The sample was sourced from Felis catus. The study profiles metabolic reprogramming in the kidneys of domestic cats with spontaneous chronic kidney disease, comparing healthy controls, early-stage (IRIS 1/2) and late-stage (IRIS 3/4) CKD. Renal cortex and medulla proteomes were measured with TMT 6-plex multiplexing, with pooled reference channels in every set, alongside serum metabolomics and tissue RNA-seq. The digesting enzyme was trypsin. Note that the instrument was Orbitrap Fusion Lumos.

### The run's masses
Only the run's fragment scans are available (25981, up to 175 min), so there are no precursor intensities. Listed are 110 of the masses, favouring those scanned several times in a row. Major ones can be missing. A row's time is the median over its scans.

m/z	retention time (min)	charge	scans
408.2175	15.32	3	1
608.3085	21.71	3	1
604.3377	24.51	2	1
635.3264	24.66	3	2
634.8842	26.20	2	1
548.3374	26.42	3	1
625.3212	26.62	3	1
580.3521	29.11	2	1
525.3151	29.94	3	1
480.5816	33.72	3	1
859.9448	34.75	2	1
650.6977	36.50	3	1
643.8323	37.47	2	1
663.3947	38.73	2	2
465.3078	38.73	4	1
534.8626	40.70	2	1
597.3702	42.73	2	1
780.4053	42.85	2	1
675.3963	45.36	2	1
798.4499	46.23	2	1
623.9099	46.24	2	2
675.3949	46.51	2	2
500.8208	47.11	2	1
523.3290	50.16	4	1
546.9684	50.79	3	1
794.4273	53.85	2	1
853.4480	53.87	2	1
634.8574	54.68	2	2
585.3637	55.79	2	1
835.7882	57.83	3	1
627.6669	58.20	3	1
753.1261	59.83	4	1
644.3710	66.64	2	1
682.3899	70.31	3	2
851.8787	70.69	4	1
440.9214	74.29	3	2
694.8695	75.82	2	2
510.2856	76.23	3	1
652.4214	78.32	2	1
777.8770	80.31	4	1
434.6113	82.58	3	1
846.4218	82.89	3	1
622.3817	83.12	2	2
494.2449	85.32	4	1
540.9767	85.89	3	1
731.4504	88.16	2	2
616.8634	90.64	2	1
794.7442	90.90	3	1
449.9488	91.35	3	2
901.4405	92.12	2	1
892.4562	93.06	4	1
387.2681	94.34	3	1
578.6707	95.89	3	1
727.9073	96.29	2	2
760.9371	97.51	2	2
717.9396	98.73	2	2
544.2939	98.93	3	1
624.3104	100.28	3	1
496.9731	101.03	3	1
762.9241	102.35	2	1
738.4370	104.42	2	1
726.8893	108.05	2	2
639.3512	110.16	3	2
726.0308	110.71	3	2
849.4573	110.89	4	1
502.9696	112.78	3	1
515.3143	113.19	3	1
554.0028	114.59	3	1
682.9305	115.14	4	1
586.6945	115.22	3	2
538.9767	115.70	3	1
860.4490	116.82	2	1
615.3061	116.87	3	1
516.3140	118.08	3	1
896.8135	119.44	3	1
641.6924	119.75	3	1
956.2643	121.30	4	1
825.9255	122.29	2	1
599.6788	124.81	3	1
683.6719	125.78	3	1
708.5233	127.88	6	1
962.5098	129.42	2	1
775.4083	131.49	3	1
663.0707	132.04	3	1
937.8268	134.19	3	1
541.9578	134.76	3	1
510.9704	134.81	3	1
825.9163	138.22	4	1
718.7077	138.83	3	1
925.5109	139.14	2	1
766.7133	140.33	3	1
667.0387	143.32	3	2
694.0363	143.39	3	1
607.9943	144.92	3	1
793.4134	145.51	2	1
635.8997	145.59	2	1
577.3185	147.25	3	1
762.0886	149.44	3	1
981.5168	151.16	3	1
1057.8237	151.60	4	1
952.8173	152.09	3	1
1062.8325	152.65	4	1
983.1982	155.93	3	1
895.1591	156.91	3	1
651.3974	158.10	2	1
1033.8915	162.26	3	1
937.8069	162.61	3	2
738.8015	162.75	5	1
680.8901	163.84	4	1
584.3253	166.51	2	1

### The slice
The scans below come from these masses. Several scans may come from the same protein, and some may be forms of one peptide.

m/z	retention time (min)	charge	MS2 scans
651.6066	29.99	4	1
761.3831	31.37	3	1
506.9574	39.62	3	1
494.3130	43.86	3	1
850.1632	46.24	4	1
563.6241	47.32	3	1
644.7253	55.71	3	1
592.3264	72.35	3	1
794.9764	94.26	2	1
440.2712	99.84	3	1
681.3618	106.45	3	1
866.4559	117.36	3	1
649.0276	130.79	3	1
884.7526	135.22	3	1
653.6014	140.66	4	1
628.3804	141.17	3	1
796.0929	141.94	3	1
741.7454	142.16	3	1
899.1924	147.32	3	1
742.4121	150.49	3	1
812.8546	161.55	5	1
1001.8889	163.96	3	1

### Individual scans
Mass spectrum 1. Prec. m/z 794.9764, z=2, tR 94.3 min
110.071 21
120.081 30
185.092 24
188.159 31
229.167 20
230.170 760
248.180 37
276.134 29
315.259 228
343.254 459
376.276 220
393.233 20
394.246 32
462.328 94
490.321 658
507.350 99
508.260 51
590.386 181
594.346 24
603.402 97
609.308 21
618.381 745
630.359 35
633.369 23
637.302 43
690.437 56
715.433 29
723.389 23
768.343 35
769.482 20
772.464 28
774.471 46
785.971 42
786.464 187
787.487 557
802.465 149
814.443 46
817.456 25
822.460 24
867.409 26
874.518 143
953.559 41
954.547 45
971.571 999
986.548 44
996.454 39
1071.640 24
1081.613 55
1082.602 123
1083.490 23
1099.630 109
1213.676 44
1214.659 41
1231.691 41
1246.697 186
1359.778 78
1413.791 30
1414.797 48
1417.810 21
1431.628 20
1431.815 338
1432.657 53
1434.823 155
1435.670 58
ID: [+229.1629]-LFQPSPSLNK[+229.1629], firm
Fragment annotation: 120.081 -> imm F | 185.092 -> int(PS) | 230.170 -> tag ion | 276.134 -> int(FQ) | 315.259 -> a1+ | 343.254 -> b1+ | 376.276 -> y1+ | 394.246 -> y5++ | 462.328 -> a2+ | 490.321 -> b2+ | 590.386 -> a3+ | 603.402 -> y3+ | 618.381 -> b3+ | 690.437 -> y4+ | 715.433 -> b4+ | 769.482 -> y5-H2O+ | 774.471 -> a5+ | 785.971 -> p-H2O++ | 786.464 -> p-NH3++ | 787.487 -> y5+ | 802.465 -> b5+ | 874.518 -> y6+ | 953.559 -> y7-H2O+ | 954.547 -> y7-NH3+ | 971.571 -> y7+ | 986.548 -> b7+ | 1071.640 -> a8+ | 1081.613 -> b8-H2O+ | 1082.602 -> b8-NH3+ | 1099.630 -> b8+ | 1213.676 -> b9+ | 1246.697 -> y9+

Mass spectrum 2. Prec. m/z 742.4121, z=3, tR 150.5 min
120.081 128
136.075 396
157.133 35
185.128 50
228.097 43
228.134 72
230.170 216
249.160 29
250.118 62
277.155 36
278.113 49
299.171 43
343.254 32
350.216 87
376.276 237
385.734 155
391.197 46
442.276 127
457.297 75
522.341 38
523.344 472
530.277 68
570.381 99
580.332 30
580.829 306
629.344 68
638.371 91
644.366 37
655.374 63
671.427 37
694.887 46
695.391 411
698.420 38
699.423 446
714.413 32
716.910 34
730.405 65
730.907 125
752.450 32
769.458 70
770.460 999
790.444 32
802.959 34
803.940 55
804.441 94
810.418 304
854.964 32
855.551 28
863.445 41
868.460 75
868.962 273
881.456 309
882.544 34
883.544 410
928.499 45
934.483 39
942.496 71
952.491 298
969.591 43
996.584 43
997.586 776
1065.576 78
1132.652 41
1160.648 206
ID: [+229.1629]-LNLEAINYLAADGDFK[+229.1629], firm
Fragment annotation: 120.081 -> imm F | 136.075 -> imm Y | 157.133 -> int(AI-CO) | 185.128 -> int(AI) | 228.134 -> int(NL) | 230.170 -> tag ion | 249.160 -> int(YL-CO) | 250.118 -> int(NY-CO) | 277.155 -> int(YL) | 278.113 -> int(NY) | 299.171 -> int(AIN) | 343.254 -> b1+ | 376.276 -> y1+ | 391.197 -> int(INY) | 457.297 -> b2+ | 523.344 -> y2+ | 570.381 -> b3+ | 638.371 -> y3+ | 671.427 -> a4+ | 695.391 -> y4+ | 699.423 -> b4+ | 752.450 -> b5-H2O+ | 770.460 -> b5+ | 810.418 -> y5+ | 855.551 -> a6+ | 863.445 -> y6-H2O+ | 881.456 -> y6+ | 883.544 -> b6+ | 934.483 -> y7-H2O+ | 952.491 -> y7+ | 969.591 -> a7+ | 997.586 -> b7+ | 1065.576 -> y8+ | 1132.652 -> a8+ | 1160.648 -> b8+

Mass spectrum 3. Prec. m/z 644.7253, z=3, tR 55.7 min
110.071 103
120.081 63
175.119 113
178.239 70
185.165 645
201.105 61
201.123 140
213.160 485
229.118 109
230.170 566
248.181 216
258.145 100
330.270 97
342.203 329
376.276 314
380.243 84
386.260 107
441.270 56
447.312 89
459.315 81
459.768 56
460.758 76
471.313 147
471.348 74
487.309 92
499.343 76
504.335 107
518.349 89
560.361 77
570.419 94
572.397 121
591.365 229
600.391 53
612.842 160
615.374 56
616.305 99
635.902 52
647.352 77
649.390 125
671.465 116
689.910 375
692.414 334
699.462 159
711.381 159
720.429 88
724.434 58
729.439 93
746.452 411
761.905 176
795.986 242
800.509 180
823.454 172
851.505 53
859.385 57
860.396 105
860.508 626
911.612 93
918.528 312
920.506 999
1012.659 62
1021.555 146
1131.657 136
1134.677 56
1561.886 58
ID: LVEVIK[+229.1629]TPMTSQK[+229.1629], firm
Fragment annotation: 185.165 -> a2+ | 201.123 -> int(VE-CO) | 213.160 -> b2+ | 229.118 -> int(VE) | 230.170 -> tag ion | 342.203 -> b3+ | 376.276 -> y1+ | 441.270 -> b4+ | 459.315 -> int(K[+229.1629]T) | 460.758 -> y6++ | 471.348 -> int(IK[+229.1629]) | 487.309 -> y2-NH3+ | 504.335 -> y2+ | 570.419 -> int(VIK[+229.1629]) | 572.397 -> int(IK[+229.1629]T) | 591.365 -> y3+ | 671.465 -> int(VIK[+229.1629]T) | 689.910 -> y8++ | 692.414 -> y4+ | 699.462 -> int(EVIK[+229.1629]) | 746.452 -> y9++ | 795.986 -> y10++ | 823.454 -> y5+ | 851.505 -> y11-H2O++ | 860.508 -> y11++ | 911.612 -> b6+ | 920.506 -> y6+ | 1012.659 -> b7+ | 1021.555 -> y7+

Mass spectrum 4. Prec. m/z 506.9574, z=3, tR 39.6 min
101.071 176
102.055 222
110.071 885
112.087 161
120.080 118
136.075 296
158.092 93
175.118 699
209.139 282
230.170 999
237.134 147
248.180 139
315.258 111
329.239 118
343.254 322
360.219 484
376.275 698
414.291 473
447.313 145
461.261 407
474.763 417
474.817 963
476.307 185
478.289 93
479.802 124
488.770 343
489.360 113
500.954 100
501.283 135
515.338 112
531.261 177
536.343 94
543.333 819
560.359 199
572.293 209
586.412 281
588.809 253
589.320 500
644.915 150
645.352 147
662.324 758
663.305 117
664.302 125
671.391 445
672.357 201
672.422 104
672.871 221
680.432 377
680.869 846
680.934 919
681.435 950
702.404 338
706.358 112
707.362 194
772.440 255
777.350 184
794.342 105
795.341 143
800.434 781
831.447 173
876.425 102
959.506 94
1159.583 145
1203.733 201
ID: [+229.1629]-LAEQELQFRR, firm
Fragment annotation: 101.071 -> imm Q | 102.055 -> imm E | 112.087 -> imm R-NH3 | 120.080 -> imm F | 158.092 -> y1-NH3+ | 175.118 -> y1+ | 230.170 -> tag ion | 315.258 -> a1+ | 343.254 -> b1+ | 360.219 -> y5++ | 414.291 -> b2+ | 461.261 -> y3-NH3+ | 478.289 -> y3+ | 488.770 -> y7++ | 500.954 -> p-H2O+++ | 501.283 -> p-NH3+++ | 515.338 -> a3+ | 543.333 -> b3+ | 588.809 -> y9++ | 589.320 -> y4-NH3+ | 671.391 -> b4+ | 672.871 -> b9++ | 702.404 -> y5-NH3+ | 772.440 -> a5+ | 800.434 -> b5+ | 831.447 -> y6-NH3+ | 959.506 -> y7-NH3+ | 1159.583 -> y9-NH3+

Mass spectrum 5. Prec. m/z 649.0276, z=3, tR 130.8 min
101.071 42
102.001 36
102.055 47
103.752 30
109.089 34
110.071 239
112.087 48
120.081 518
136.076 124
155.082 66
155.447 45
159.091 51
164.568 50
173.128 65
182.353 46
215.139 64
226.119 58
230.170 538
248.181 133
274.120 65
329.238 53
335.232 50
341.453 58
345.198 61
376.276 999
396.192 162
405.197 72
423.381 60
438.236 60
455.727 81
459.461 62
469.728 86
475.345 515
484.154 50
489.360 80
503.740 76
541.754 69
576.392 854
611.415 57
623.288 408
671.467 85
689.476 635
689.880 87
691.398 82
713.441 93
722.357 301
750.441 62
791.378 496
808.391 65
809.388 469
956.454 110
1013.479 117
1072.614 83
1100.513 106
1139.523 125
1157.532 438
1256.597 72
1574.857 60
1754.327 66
ID: [+229.1629]-DYDVSFGSGVLTVK[+229.1629], firm
Fragment annotation: 120.081 -> imm F | 136.076 -> imm Y | 215.139 -> int(LT) | 230.170 -> tag ion | 345.198 -> b1+ | 376.276 -> y1+ | 475.345 -> y2+ | 576.392 -> y3+ | 623.288 -> b3+ | 671.467 -> y4-H2O+ | 689.476 -> y4+ | 722.357 -> b4+ | 791.378 -> b5-H2O+ | 809.388 -> b5+ | 956.454 -> b6+ | 1013.479 -> b7+ | 1100.513 -> b8+ | 1139.523 -> b9-H2O+ | 1157.532 -> b9+ | 1256.597 -> b10+

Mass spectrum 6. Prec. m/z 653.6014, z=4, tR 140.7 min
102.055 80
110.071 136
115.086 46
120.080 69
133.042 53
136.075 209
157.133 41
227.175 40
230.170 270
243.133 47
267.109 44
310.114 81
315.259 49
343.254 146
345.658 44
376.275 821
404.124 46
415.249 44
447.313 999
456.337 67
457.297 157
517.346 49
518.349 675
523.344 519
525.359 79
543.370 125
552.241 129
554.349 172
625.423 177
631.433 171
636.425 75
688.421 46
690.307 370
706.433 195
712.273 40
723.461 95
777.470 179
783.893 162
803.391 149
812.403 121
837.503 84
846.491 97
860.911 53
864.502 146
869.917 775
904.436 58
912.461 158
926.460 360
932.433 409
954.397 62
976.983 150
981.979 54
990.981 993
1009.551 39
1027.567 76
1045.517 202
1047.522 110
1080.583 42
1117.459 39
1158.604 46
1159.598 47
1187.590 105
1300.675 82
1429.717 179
ID: [+229.1629]-LLSYASYC[+57.0215]IEHGDLELAAK[+229.1629], firm
Fragment annotation: 102.055 -> imm E | 110.071 -> imm H | 133.042 -> imm C(cam) | 136.075 -> imm Y | 230.170 -> tag ion | 243.133 -> int(IE) | 267.109 -> int(EH) | 310.114 -> int(HGD) | 315.259 -> a1+ | 343.254 -> b1+ | 376.275 -> y1+ | 447.313 -> y2+ | 456.337 -> b2+ | 518.349 -> y3+ | 525.359 -> b3-H2O+ | 543.370 -> b3+ | 631.433 -> y4+ | 688.421 -> b4-H2O+ | 706.433 -> b4+ | 777.470 -> b5+ | 783.893 -> b11++ | 812.403 -> b12++ | 846.491 -> b6-H2O+ | 860.911 -> b13-H2O++ | 864.502 -> b6+ | 869.917 -> b13++ | 926.460 -> b14++ | 981.979 -> b15-H2O++ | 990.981 -> b15++ | 1009.551 -> b7-H2O+ | 1027.567 -> b7+ | 1047.522 -> b16++ | 1159.598 -> a8+ | 1187.590 -> b8+ | 1300.675 -> b9+ | 1429.717 -> b10+

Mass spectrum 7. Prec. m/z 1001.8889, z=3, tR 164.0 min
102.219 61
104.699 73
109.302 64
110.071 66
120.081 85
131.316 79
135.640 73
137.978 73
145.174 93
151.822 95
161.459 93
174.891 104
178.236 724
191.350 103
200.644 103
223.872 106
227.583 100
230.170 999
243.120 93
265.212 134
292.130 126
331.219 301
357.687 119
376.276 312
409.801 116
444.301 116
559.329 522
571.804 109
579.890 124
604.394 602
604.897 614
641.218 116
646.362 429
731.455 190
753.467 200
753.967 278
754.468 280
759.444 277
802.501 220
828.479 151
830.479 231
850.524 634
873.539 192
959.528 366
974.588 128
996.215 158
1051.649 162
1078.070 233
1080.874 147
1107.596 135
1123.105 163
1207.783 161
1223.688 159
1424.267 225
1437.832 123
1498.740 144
ID: [+229.1629]-TLDSLAEFFEDLADK[+229.1629]PYTLK[+229.1629], firm
Fragment annotation: 120.081 -> imm F | 230.170 -> tag ion | 331.219 -> b1+ | 376.276 -> y1+ | 444.301 -> b2+ | 559.329 -> b3+ | 604.394 -> y6++ | 604.897 -> y6++ iso1 | 646.362 -> b4+ | 753.467 -> y4+ | 753.967 -> y9++ | 754.468 -> y9++ iso1 | 759.444 -> b5+ | 830.479 -> b6+ | 850.524 -> y5+ | 959.528 -> b7+ | 996.215 -> p-NH3+++ | 1123.105 -> y15++ | 1207.783 -> y6+

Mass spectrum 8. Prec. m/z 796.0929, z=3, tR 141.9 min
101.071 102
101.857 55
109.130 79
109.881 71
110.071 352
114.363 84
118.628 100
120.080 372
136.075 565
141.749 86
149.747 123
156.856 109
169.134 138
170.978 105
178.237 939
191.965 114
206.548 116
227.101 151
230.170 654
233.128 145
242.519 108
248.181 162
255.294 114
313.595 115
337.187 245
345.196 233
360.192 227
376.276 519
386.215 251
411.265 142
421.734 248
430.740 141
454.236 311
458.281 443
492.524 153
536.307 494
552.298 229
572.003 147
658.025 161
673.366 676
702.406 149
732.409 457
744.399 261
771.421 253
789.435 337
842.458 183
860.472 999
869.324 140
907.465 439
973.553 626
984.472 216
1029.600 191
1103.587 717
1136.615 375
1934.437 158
ID: [+229.1629]-DIPFSAIYFPVYAHC[+57.0215]K[+229.1629], firm
Fragment annotation: 110.071 -> imm H | 120.080 -> imm F | 136.075 -> imm Y | 230.170 -> tag ion | 337.187 -> y3++ | 345.196 -> b1+ | 360.192 -> int(PVY) | 376.276 -> y1+ | 454.236 -> y5++ | 458.281 -> b2+ | 536.307 -> y2+ | 552.298 -> y7++ | 673.366 -> y3+ | 702.406 -> b4+ | 744.399 -> y4+ | 771.421 -> b5-H2O+ | 789.435 -> b5+ | 842.458 -> b6-H2O+ | 860.472 -> b6+ | 907.465 -> y5+ | 973.553 -> b7+ | 1103.587 -> y7+ | 1136.615 -> b8+

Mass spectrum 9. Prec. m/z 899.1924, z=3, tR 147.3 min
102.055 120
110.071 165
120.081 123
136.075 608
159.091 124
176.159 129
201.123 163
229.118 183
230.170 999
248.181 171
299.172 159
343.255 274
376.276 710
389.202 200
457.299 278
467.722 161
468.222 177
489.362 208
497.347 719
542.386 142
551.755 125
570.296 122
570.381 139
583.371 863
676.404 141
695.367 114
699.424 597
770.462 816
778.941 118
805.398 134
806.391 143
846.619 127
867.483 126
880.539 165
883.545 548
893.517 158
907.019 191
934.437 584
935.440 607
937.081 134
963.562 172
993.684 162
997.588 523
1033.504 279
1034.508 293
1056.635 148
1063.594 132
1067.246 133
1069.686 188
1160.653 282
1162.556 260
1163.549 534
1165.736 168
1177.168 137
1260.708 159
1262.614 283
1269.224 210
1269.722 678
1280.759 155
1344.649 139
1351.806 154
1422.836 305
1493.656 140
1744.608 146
Against scan 2, the neutral mass is about 470.34 Da heavier. Shared peaks include that scan's b2+, b3+, b4+, b5+, b6+, b7+, b8+ and y1+. Moved by the same mass: scan 2's y2+ to 993.684 (y4+ here), y4+ to 1165.736 (y6+ here), y5+ to 1280.759 (y7+ here), y6+ to 1351.806 (y8+ here), y7+ to 1422.836 (y9+ here).
ID: [+229.1629]-LNLEAINYLAADGDFK[+229.1629]IK[+229.1629], firm
Fragment annotation: 102.055 -> imm E | 120.081 -> imm F | 136.075 -> imm Y | 230.170 -> tag ion | 299.172 -> int(AIN) | 343.255 -> b1+ | 376.276 -> y1+ | 457.299 -> b2+ | 489.362 -> y2+ | 497.347 -> y4++ | 542.386 -> a3+ | 570.381 -> b3+ | 583.371 -> y6++ | 676.404 -> y8++ | 699.424 -> b4+ | 770.462 -> b5+ | 846.619 -> y3+ | 883.545 -> b6+ | 893.517 -> p-NH3+++ | 907.019 -> y12++ | 963.562 -> y13++ | 993.684 -> y4+ | 997.588 -> b7+ | 1063.594 -> y15++ | 1160.653 -> b8+ | 1165.736 -> y6+ | 1177.168 -> y17++ | 1280.759 -> y7+ | 1351.806 -> y8+ | 1422.836 -> y9+

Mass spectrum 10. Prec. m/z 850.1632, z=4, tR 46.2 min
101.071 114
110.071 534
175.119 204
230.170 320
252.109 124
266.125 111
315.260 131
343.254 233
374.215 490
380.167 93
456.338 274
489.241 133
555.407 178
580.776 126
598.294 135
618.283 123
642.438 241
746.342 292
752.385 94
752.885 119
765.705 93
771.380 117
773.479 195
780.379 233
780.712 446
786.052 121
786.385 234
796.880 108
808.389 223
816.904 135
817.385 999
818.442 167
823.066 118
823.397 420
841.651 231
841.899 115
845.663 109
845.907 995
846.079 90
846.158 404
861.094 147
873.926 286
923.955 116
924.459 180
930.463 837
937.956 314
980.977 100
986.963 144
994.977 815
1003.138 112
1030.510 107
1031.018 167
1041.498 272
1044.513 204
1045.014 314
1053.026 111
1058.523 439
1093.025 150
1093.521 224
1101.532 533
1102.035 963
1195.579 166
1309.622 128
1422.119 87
ID: not identified
Seems to contain ions of: [+229.1629]-LLVSMC[+57.0215]QGNRDENQNVNHQLAQEDAQR [z=4] - 175.119 -> y1+ | 374.215 -> y3+ | 456.338 -> b2+ | 489.241 -> y4+ | 555.407 -> b3+ | 618.283 -> y5+ | 642.438 -> b4+ | 746.342 -> y6+ | 773.479 -> b5+ | 817.385 -> y7+ | 930.463 -> y8+ | 1058.523 -> y9+ | 1195.579 -> y10+ | 1309.622 -> y11+

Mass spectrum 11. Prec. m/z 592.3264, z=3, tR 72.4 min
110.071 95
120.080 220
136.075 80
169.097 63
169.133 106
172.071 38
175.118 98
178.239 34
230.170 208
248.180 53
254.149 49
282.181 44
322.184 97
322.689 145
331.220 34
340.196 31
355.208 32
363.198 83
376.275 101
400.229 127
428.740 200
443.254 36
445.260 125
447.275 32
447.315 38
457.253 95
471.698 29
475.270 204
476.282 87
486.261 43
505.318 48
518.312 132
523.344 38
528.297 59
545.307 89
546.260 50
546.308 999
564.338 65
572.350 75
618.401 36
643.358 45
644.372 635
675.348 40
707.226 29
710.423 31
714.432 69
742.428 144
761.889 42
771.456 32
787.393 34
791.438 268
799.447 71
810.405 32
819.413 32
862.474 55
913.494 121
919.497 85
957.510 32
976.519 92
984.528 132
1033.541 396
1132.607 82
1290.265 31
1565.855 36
ID: [+229.1629]-GSTAPVGGGAFPAISTR, firm
Fragment annotation: 120.080 -> imm F | 169.097 -> int(AP) | 172.071 -> int(GGG) | 175.118 -> y1+ | 230.170 -> tag ion | 254.149 -> int(PVG) | 282.181 -> int(PAI) | 322.689 -> y6++ | 363.198 -> y3+ | 447.275 -> a3+ | 475.270 -> b3+ | 476.282 -> y4+ | 518.312 -> a4+ | 528.297 -> b4-H2O+ | 546.308 -> b4+ | 643.358 -> b5+ | 644.372 -> y6+ | 714.432 -> a6+ | 742.428 -> b6+ | 771.456 -> a7+ | 791.438 -> y7+ | 799.447 -> b7+ | 862.474 -> y8+ | 913.494 -> b9+ | 919.497 -> y9+ | 976.519 -> y10+ | 984.528 -> b10+ | 1033.541 -> y11+ | 1132.607 -> y12+

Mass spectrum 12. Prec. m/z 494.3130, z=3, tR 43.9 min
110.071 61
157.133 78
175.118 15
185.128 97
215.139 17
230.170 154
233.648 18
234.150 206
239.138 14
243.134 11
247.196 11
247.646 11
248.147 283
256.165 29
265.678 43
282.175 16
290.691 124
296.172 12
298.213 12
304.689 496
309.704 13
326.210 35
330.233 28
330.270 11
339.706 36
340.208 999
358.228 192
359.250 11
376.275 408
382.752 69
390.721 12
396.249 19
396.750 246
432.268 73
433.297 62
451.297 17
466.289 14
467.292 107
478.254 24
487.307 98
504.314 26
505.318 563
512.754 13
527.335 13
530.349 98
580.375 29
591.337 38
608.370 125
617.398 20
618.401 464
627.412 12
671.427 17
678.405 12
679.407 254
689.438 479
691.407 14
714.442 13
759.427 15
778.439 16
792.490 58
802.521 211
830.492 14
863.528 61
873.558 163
ID: [+229.1629]-QHIALALEK[+229.1629], firm
Fragment annotation: 110.071 -> imm H | 157.133 -> int(IA-CO) | 185.128 -> int(IA) | 215.139 -> int(LE-CO) | 230.170 -> tag ion | 243.134 -> int(LE) | 248.147 -> b2++ | 256.165 -> int(ALA) | 296.172 -> b3-NH3++ | 298.213 -> int(IAL) | 304.689 -> b3++ | 309.704 -> y3++ | 330.233 -> a1+ | 340.208 -> b4++ | 358.228 -> b1+ | 359.250 -> y1-NH3+ | 376.275 -> y1+ | 396.750 -> b5++ | 432.268 -> b6++ | 467.292 -> a2+ | 487.307 -> y2-H2O+ | 505.318 -> y2+ | 580.375 -> a3+ | 608.370 -> b3+ | 618.401 -> y3+ | 671.427 -> y4-H2O+ | 679.407 -> b4+ | 689.438 -> y4+ | 792.490 -> b5+ | 802.521 -> y5+ | 863.528 -> b6+ | 873.558 -> y6+

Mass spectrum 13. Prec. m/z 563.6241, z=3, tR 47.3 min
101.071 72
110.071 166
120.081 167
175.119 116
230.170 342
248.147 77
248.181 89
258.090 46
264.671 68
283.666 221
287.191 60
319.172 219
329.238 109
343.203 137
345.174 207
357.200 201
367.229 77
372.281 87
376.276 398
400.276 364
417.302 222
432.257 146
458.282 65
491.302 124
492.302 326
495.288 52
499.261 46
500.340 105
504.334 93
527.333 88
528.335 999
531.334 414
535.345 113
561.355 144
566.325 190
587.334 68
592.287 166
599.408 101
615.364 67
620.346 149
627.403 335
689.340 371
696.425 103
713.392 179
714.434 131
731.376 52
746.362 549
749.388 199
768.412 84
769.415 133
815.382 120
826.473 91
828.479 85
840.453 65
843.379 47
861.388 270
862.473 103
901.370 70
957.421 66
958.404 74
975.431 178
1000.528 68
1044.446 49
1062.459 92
ID: not identified

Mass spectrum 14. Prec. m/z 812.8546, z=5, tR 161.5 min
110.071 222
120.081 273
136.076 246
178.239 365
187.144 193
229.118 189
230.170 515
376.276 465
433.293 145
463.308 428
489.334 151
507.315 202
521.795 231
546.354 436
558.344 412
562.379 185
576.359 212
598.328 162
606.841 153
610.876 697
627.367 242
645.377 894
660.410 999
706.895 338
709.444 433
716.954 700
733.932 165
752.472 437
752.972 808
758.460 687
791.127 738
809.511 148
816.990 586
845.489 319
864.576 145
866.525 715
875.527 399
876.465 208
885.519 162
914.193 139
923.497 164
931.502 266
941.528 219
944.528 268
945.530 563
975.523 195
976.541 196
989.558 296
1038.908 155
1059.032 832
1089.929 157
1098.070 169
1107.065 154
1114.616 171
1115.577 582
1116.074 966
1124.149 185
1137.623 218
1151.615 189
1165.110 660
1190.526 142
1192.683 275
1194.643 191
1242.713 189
ID: [+229.1629]-TLNSISTSTDAASVVHSTDLVVEAIVENLK[+229.1629]MK[+229.1629], firm
Fragment annotation: 110.071 -> imm H | 229.118 -> int(DL) | 230.170 -> tag ion | 376.276 -> y1+ | 489.334 -> y4++ | 507.315 -> y2+ | 546.354 -> y5++ | 558.344 -> b3+ | 610.876 -> y6++ | 627.367 -> b4-H2O+ | 645.377 -> b4+ | 660.410 -> y7++ | 716.954 -> y8++ | 752.472 -> y9++ | 758.460 -> b5+ | 816.990 -> y10++ | 845.489 -> b6+ | 864.576 -> y3+ | 866.525 -> y11++ | 914.193 -> y21+++ | 1038.908 -> y25+++ | 1059.032 -> b19++ | 1107.065 -> b20-NH3++ | 1115.577 -> b20++ | 1116.074 -> b20++ iso1 | 1124.149 -> y16++ | 1165.110 -> b21++ | 1192.683 -> y17++

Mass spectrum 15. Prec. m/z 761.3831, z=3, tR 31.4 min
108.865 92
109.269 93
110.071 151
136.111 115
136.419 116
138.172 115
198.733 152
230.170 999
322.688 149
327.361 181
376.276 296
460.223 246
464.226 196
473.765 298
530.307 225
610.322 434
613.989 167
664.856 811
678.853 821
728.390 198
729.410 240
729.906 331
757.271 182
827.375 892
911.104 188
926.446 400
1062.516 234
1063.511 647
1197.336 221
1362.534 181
ID: [+229.1629]-DDK[+229.1629]ELC[+57.0215]HVC[+57.0215]C[+57.0215]MK[+229.1629], firm
Fragment annotation: 110.071 -> imm H | 230.170 -> tag ion | 376.276 -> y1+ | 460.223 -> b2+ | 473.765 -> b4++ | 530.307 -> b5++ | 610.322 -> b6++ | 678.853 -> b7++ | 728.390 -> b8++ | 827.375 -> y4+ | 926.446 -> y5+ | 1063.511 -> y6+

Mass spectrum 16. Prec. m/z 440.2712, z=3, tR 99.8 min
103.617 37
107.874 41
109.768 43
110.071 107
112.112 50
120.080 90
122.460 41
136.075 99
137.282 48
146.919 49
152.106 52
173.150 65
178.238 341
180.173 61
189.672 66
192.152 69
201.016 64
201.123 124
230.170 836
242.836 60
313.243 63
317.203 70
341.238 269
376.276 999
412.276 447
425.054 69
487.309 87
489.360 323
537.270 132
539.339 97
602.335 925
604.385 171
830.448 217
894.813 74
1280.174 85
ID: [+229.1629]-SLGDLDLK[+229.1629], firm
Fragment annotation: 230.170 -> tag ion | 317.203 -> b1+ | 376.276 -> y1+ | 412.276 -> b2-H2O+ | 487.309 -> b3+ | 489.360 -> y2+ | 602.335 -> b4+ | 604.385 -> y3+ | 830.448 -> b6+

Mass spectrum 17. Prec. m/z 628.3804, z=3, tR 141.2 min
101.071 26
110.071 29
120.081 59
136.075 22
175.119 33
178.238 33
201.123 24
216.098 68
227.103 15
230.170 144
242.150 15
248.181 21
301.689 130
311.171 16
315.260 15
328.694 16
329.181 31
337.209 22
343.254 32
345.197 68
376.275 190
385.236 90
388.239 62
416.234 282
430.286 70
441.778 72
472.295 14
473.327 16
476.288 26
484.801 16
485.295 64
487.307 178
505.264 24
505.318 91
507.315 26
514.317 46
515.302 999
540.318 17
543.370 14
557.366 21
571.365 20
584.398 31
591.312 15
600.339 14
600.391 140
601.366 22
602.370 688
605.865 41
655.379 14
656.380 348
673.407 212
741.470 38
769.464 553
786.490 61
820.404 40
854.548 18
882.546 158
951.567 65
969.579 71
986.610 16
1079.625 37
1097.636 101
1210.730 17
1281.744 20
ID: [+229.1629]-LSPELLSQLAPEK[+229.1629], firm
Fragment annotation: 101.071 -> imm Q | 201.123 -> int(LS) | 216.098 -> int(SQ) | 227.103 -> int(PE) | 230.170 -> tag ion | 242.150 -> int(QL) | 301.689 -> y3++ | 311.171 -> int(LSQ-H2O) | 315.260 -> a1+ | 328.694 -> y4-NH3++ | 329.181 -> int(LSQ) | 337.209 -> y4++ | 343.254 -> b1+ | 376.275 -> y1+ | 385.236 -> y5-NH3++ | 430.286 -> b2+ | 487.307 -> y2-H2O+ | 505.318 -> y2+ | 602.370 -> y3+ | 605.865 -> y9-NH3++ | 656.380 -> b4+ | 673.407 -> y4+ | 741.470 -> a5+ | 769.464 -> b5+ | 786.490 -> y5+ | 854.548 -> a6+ | 882.546 -> b6+ | 951.567 -> b7-H2O+ | 969.579 -> b7+ | 1079.625 -> b8-H2O+ | 1097.636 -> b8+ | 1210.730 -> b9+

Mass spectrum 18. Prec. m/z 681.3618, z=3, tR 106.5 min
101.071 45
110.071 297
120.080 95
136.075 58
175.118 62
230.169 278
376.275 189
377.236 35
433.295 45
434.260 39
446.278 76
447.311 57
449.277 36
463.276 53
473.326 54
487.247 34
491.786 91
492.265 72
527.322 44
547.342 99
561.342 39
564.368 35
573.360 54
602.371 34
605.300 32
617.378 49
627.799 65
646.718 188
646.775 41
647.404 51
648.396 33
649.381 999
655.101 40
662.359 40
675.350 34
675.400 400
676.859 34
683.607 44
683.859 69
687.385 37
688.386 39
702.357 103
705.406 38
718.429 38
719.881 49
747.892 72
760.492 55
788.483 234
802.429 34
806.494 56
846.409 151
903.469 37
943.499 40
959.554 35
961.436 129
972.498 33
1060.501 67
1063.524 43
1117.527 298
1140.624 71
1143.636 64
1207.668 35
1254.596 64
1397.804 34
ID: [+229.1629]-GFLQLHGVDGSPGMLER, firm
Fragment annotation: 101.071 -> imm Q | 110.071 -> imm H | 120.080 -> imm F | 175.118 -> y1+ | 230.169 -> tag ion | 434.260 -> b2+ | 463.276 -> b6++ | 491.786 -> b7++ | 547.342 -> b3+ | 605.300 -> y5+ | 627.799 -> y12++ | 647.404 -> a4+ | 675.350 -> p-H2O+++ | 675.400 -> b4+ | 702.357 -> y6+ | 747.892 -> b13++ | 760.492 -> a5+ | 788.483 -> b5+ | 846.409 -> y8+ | 961.436 -> y9+ | 1060.501 -> y10+ | 1117.527 -> y11+ | 1254.596 -> y12+

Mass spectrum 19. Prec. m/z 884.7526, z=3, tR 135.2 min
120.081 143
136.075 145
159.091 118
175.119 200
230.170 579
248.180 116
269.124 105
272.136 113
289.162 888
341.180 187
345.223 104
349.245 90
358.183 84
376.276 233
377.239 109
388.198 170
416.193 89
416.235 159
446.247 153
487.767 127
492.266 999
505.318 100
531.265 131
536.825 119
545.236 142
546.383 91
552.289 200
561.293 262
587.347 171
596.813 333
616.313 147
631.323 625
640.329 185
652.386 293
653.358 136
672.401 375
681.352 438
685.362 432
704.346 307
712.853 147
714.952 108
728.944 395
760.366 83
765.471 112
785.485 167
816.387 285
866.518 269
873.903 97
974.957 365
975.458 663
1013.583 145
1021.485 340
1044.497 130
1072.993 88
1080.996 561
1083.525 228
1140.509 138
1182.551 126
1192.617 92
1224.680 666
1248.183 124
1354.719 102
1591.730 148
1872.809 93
ID: [+229.1629]-FDPDGSGRPATWDNFGIWDNR, good
Fragment annotation: 120.081 -> imm F | 159.091 -> imm W | 175.119 -> y1+ | 230.170 -> tag ion | 272.136 -> y2-NH3+ | 289.162 -> y2+ | 349.245 -> a1+ | 358.183 -> int(GSGR) | 377.239 -> b1+ | 492.266 -> b2+ | 531.265 -> b8++ | 704.346 -> b4+ | 816.387 -> b13++ | 974.957 -> y17++ | 975.458 -> b16++ | 1021.485 -> y8+ | 1044.497 -> b8-NH3+ | 1080.996 -> y19++ | 1182.551 -> b19++ | 1591.730 -> y13+

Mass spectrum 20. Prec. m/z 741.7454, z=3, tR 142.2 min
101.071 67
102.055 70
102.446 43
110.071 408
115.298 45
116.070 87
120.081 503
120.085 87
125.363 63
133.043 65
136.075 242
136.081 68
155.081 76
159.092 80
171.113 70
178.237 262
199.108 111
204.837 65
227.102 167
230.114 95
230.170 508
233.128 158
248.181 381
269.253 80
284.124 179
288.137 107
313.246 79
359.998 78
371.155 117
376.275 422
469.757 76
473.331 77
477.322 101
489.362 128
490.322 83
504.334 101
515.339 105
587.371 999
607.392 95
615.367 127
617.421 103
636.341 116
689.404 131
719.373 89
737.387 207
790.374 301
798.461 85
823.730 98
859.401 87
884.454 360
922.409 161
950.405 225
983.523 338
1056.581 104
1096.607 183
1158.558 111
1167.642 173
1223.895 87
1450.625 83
ID: [+229.1629]-FMQTFVLAPEGSVPNK[+229.1629], firm
Fragment annotation: 101.071 -> imm Q | 102.055 -> imm E | 120.081 -> imm F | 230.170 -> tag ion | 284.124 -> int(PEG) | 371.155 -> int(PEGS) | 376.275 -> y1+ | 490.322 -> y2+ | 587.371 -> y3+ | 636.341 -> b3+ | 719.373 -> b4-H2O+ | 737.387 -> b4+ | 884.454 -> b5+ | 983.523 -> b6+ | 1056.581 -> y8+ | 1096.607 -> b7+ | 1167.642 -> b8+

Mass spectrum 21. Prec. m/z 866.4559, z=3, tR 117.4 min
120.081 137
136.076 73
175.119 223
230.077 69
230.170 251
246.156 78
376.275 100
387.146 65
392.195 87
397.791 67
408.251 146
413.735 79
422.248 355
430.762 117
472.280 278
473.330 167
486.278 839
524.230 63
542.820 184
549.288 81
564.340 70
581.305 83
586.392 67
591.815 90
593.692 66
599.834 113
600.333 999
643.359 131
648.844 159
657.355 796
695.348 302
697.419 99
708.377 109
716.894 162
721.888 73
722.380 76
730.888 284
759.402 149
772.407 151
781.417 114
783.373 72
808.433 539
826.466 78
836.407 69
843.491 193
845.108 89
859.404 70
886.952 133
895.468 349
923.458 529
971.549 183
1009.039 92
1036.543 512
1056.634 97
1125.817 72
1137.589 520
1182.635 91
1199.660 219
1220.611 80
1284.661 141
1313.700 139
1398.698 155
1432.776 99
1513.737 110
ID: [+229.1629]-RLSQEQIDNFTLDINTAYAR, firm
Fragment annotation: 120.081 -> imm F | 136.076 -> imm Y | 175.119 -> y1+ | 230.077 -> int(DN) | 230.170 -> tag ion | 246.156 -> y2+ | 392.195 -> y3-NH3+ | 413.735 -> b5-NH3++ | 422.248 -> b5++ | 486.278 -> b6++ | 542.820 -> b7++ | 581.305 -> y5+ | 586.392 -> b3+ | 591.815 -> b8-NH3++ | 600.333 -> b8++ | 648.844 -> b9-NH3++ | 657.355 -> b9++ | 695.348 -> y6+ | 697.419 -> b4-NH3+ | 721.888 -> b10-H2O++ | 722.380 -> b10-NH3++ | 730.888 -> b10++ | 772.407 -> b11-H2O++ | 781.417 -> b11++ | 808.433 -> y7+ | 826.466 -> b5-NH3+ | 843.491 -> b5+ | 886.952 -> b13-NH3++ | 895.468 -> b13++ | 923.458 -> y8+ | 971.549 -> b6+ | 1009.039 -> b15++ | 1036.543 -> y9+ | 1137.589 -> y10+ | 1182.635 -> b8-NH3+ | 1199.660 -> b8+ | 1284.661 -> y11+ | 1313.700 -> b9+ | 1398.698 -> y12+ | 1513.737 -> y13+

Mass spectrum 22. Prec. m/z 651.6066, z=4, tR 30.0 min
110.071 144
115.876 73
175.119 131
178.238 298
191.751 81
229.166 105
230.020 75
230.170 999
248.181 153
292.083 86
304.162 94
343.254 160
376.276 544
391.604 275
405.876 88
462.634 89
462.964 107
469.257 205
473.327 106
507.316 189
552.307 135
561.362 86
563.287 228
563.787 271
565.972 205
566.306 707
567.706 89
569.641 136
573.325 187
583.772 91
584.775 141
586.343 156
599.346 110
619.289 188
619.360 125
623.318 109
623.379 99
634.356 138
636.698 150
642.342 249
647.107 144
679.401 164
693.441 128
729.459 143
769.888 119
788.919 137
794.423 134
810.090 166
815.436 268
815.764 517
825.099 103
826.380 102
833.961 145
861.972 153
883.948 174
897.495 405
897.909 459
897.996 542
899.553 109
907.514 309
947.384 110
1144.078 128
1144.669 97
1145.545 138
ID: [+229.1629]-LHERGDASK[+229.1629]EDIDTAMK[+229.1629], good
Fragment annotation: 110.071 -> imm H | 230.170 -> tag ion | 343.254 -> b1+ | 376.276 -> y1+ | 469.257 -> b6++ | 507.316 -> y2+ | 566.306 -> b11+++ | 642.342 -> b13+++ | 647.107 -> p-H2O++++ | 679.401 -> y4+ | 794.423 -> y5+ | 833.961 -> y11++ | 907.514 -> y6+

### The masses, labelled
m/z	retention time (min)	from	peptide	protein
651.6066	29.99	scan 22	[+229.1629]-LHERGDASK[+229.1629]EDIDTAMK[+229.1629]	HADH
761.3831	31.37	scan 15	[+229.1629]-DDK[+229.1629]ELC[+57.0215]HVC[+57.0215]C[+57.0215]MK[+229.1629]	ADAM10
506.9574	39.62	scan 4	[+229.1629]-LAEQELQFRR	IMMT
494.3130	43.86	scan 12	[+229.1629]-QHIALALEK[+229.1629]	IMMT
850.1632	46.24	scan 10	unknown	-
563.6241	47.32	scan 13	unknown	-
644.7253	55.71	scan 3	LVEVIK[+229.1629]TPMTSQK[+229.1629]	HADH
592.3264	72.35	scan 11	[+229.1629]-GSTAPVGGGAFPAISTR	PDIA6
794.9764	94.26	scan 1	[+229.1629]-LFQPSPSLNK[+229.1629]	HADH
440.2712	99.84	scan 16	[+229.1629]-SLGDLDLK[+229.1629]	PPM1K
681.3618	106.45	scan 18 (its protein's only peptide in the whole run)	[+229.1629]-GFLQLHGVDGSPGMLER	Methyltransferase domain-containing protein (A0ABI7XY32) (rests on one peptide)
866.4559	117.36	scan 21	[+229.1629]-RLSQEQIDNFTLDINTAYAR	IMMT
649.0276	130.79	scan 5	[+229.1629]-DYDVSFGSGVLTVK[+229.1629]	TJP2
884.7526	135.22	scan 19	[+229.1629]-FDPDGSGRPATWDNFGIWDNR	PPM1K
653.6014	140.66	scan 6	[+229.1629]-LLSYASYC[+57.0215]IEHGDLELAAK[+229.1629]	IMMT
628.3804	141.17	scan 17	[+229.1629]-LSPELLSQLAPEK[+229.1629]	SLC22A13
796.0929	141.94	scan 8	[+229.1629]-DIPFSAIYFPVYAHC[+57.0215]K[+229.1629]	SLC25A12
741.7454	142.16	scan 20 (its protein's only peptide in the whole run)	[+229.1629]-FMQTFVLAPEGSVPNK[+229.1629]	G3BP2 (rests on one peptide)
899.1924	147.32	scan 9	[+229.1629]-LNLEAINYLAADGDFK[+229.1629]IK[+229.1629]	LGALS1
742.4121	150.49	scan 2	[+229.1629]-LNLEAINYLAADGDFK[+229.1629]	LGALS1
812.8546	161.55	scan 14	[+229.1629]-TLNSISTSTDAASVVHSTDLVVEAIVENLK[+229.1629]MK[+229.1629]	HADH
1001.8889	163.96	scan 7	[+229.1629]-TLDSLAEFFEDLADK[+229.1629]PYTLK[+229.1629]	TJP2

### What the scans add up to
- Scans 1, 3, 14 and 22: 4 peptides of 3-hydroxyacyl-CoA dehydrogenase (HADH, A0ABI7YC58). These scans cover residues 96-127, 180-192, 233-249 and 286-295 of its 314 residues.
- Scans 2 and 9: 2 peptides of Galectin (LGALS1, A0ABI8A288). These scans cover residues 136-153 of its 158 residues.
- Scans 4, 6, 12 and 21: 4 peptides of MICOS complex subunit MIC60 (IMMT, A0ABI7VZU1). These scans cover residues 427-435, 516-544 and 689-707 of its 757 residues.
- Scans 5 and 7: 2 peptides of Tight junction protein 2 (TJP2, A0ABI7ZKL8). These scans cover residues 27-60 of its 1286 residues.
- Scans 16 and 19: 2 peptides of PPM-type phosphatase domain-containing protein (PPM1K, A0ABI7ZDR5). These scans cover residues 50-70 and 263-270 of its 372 residues.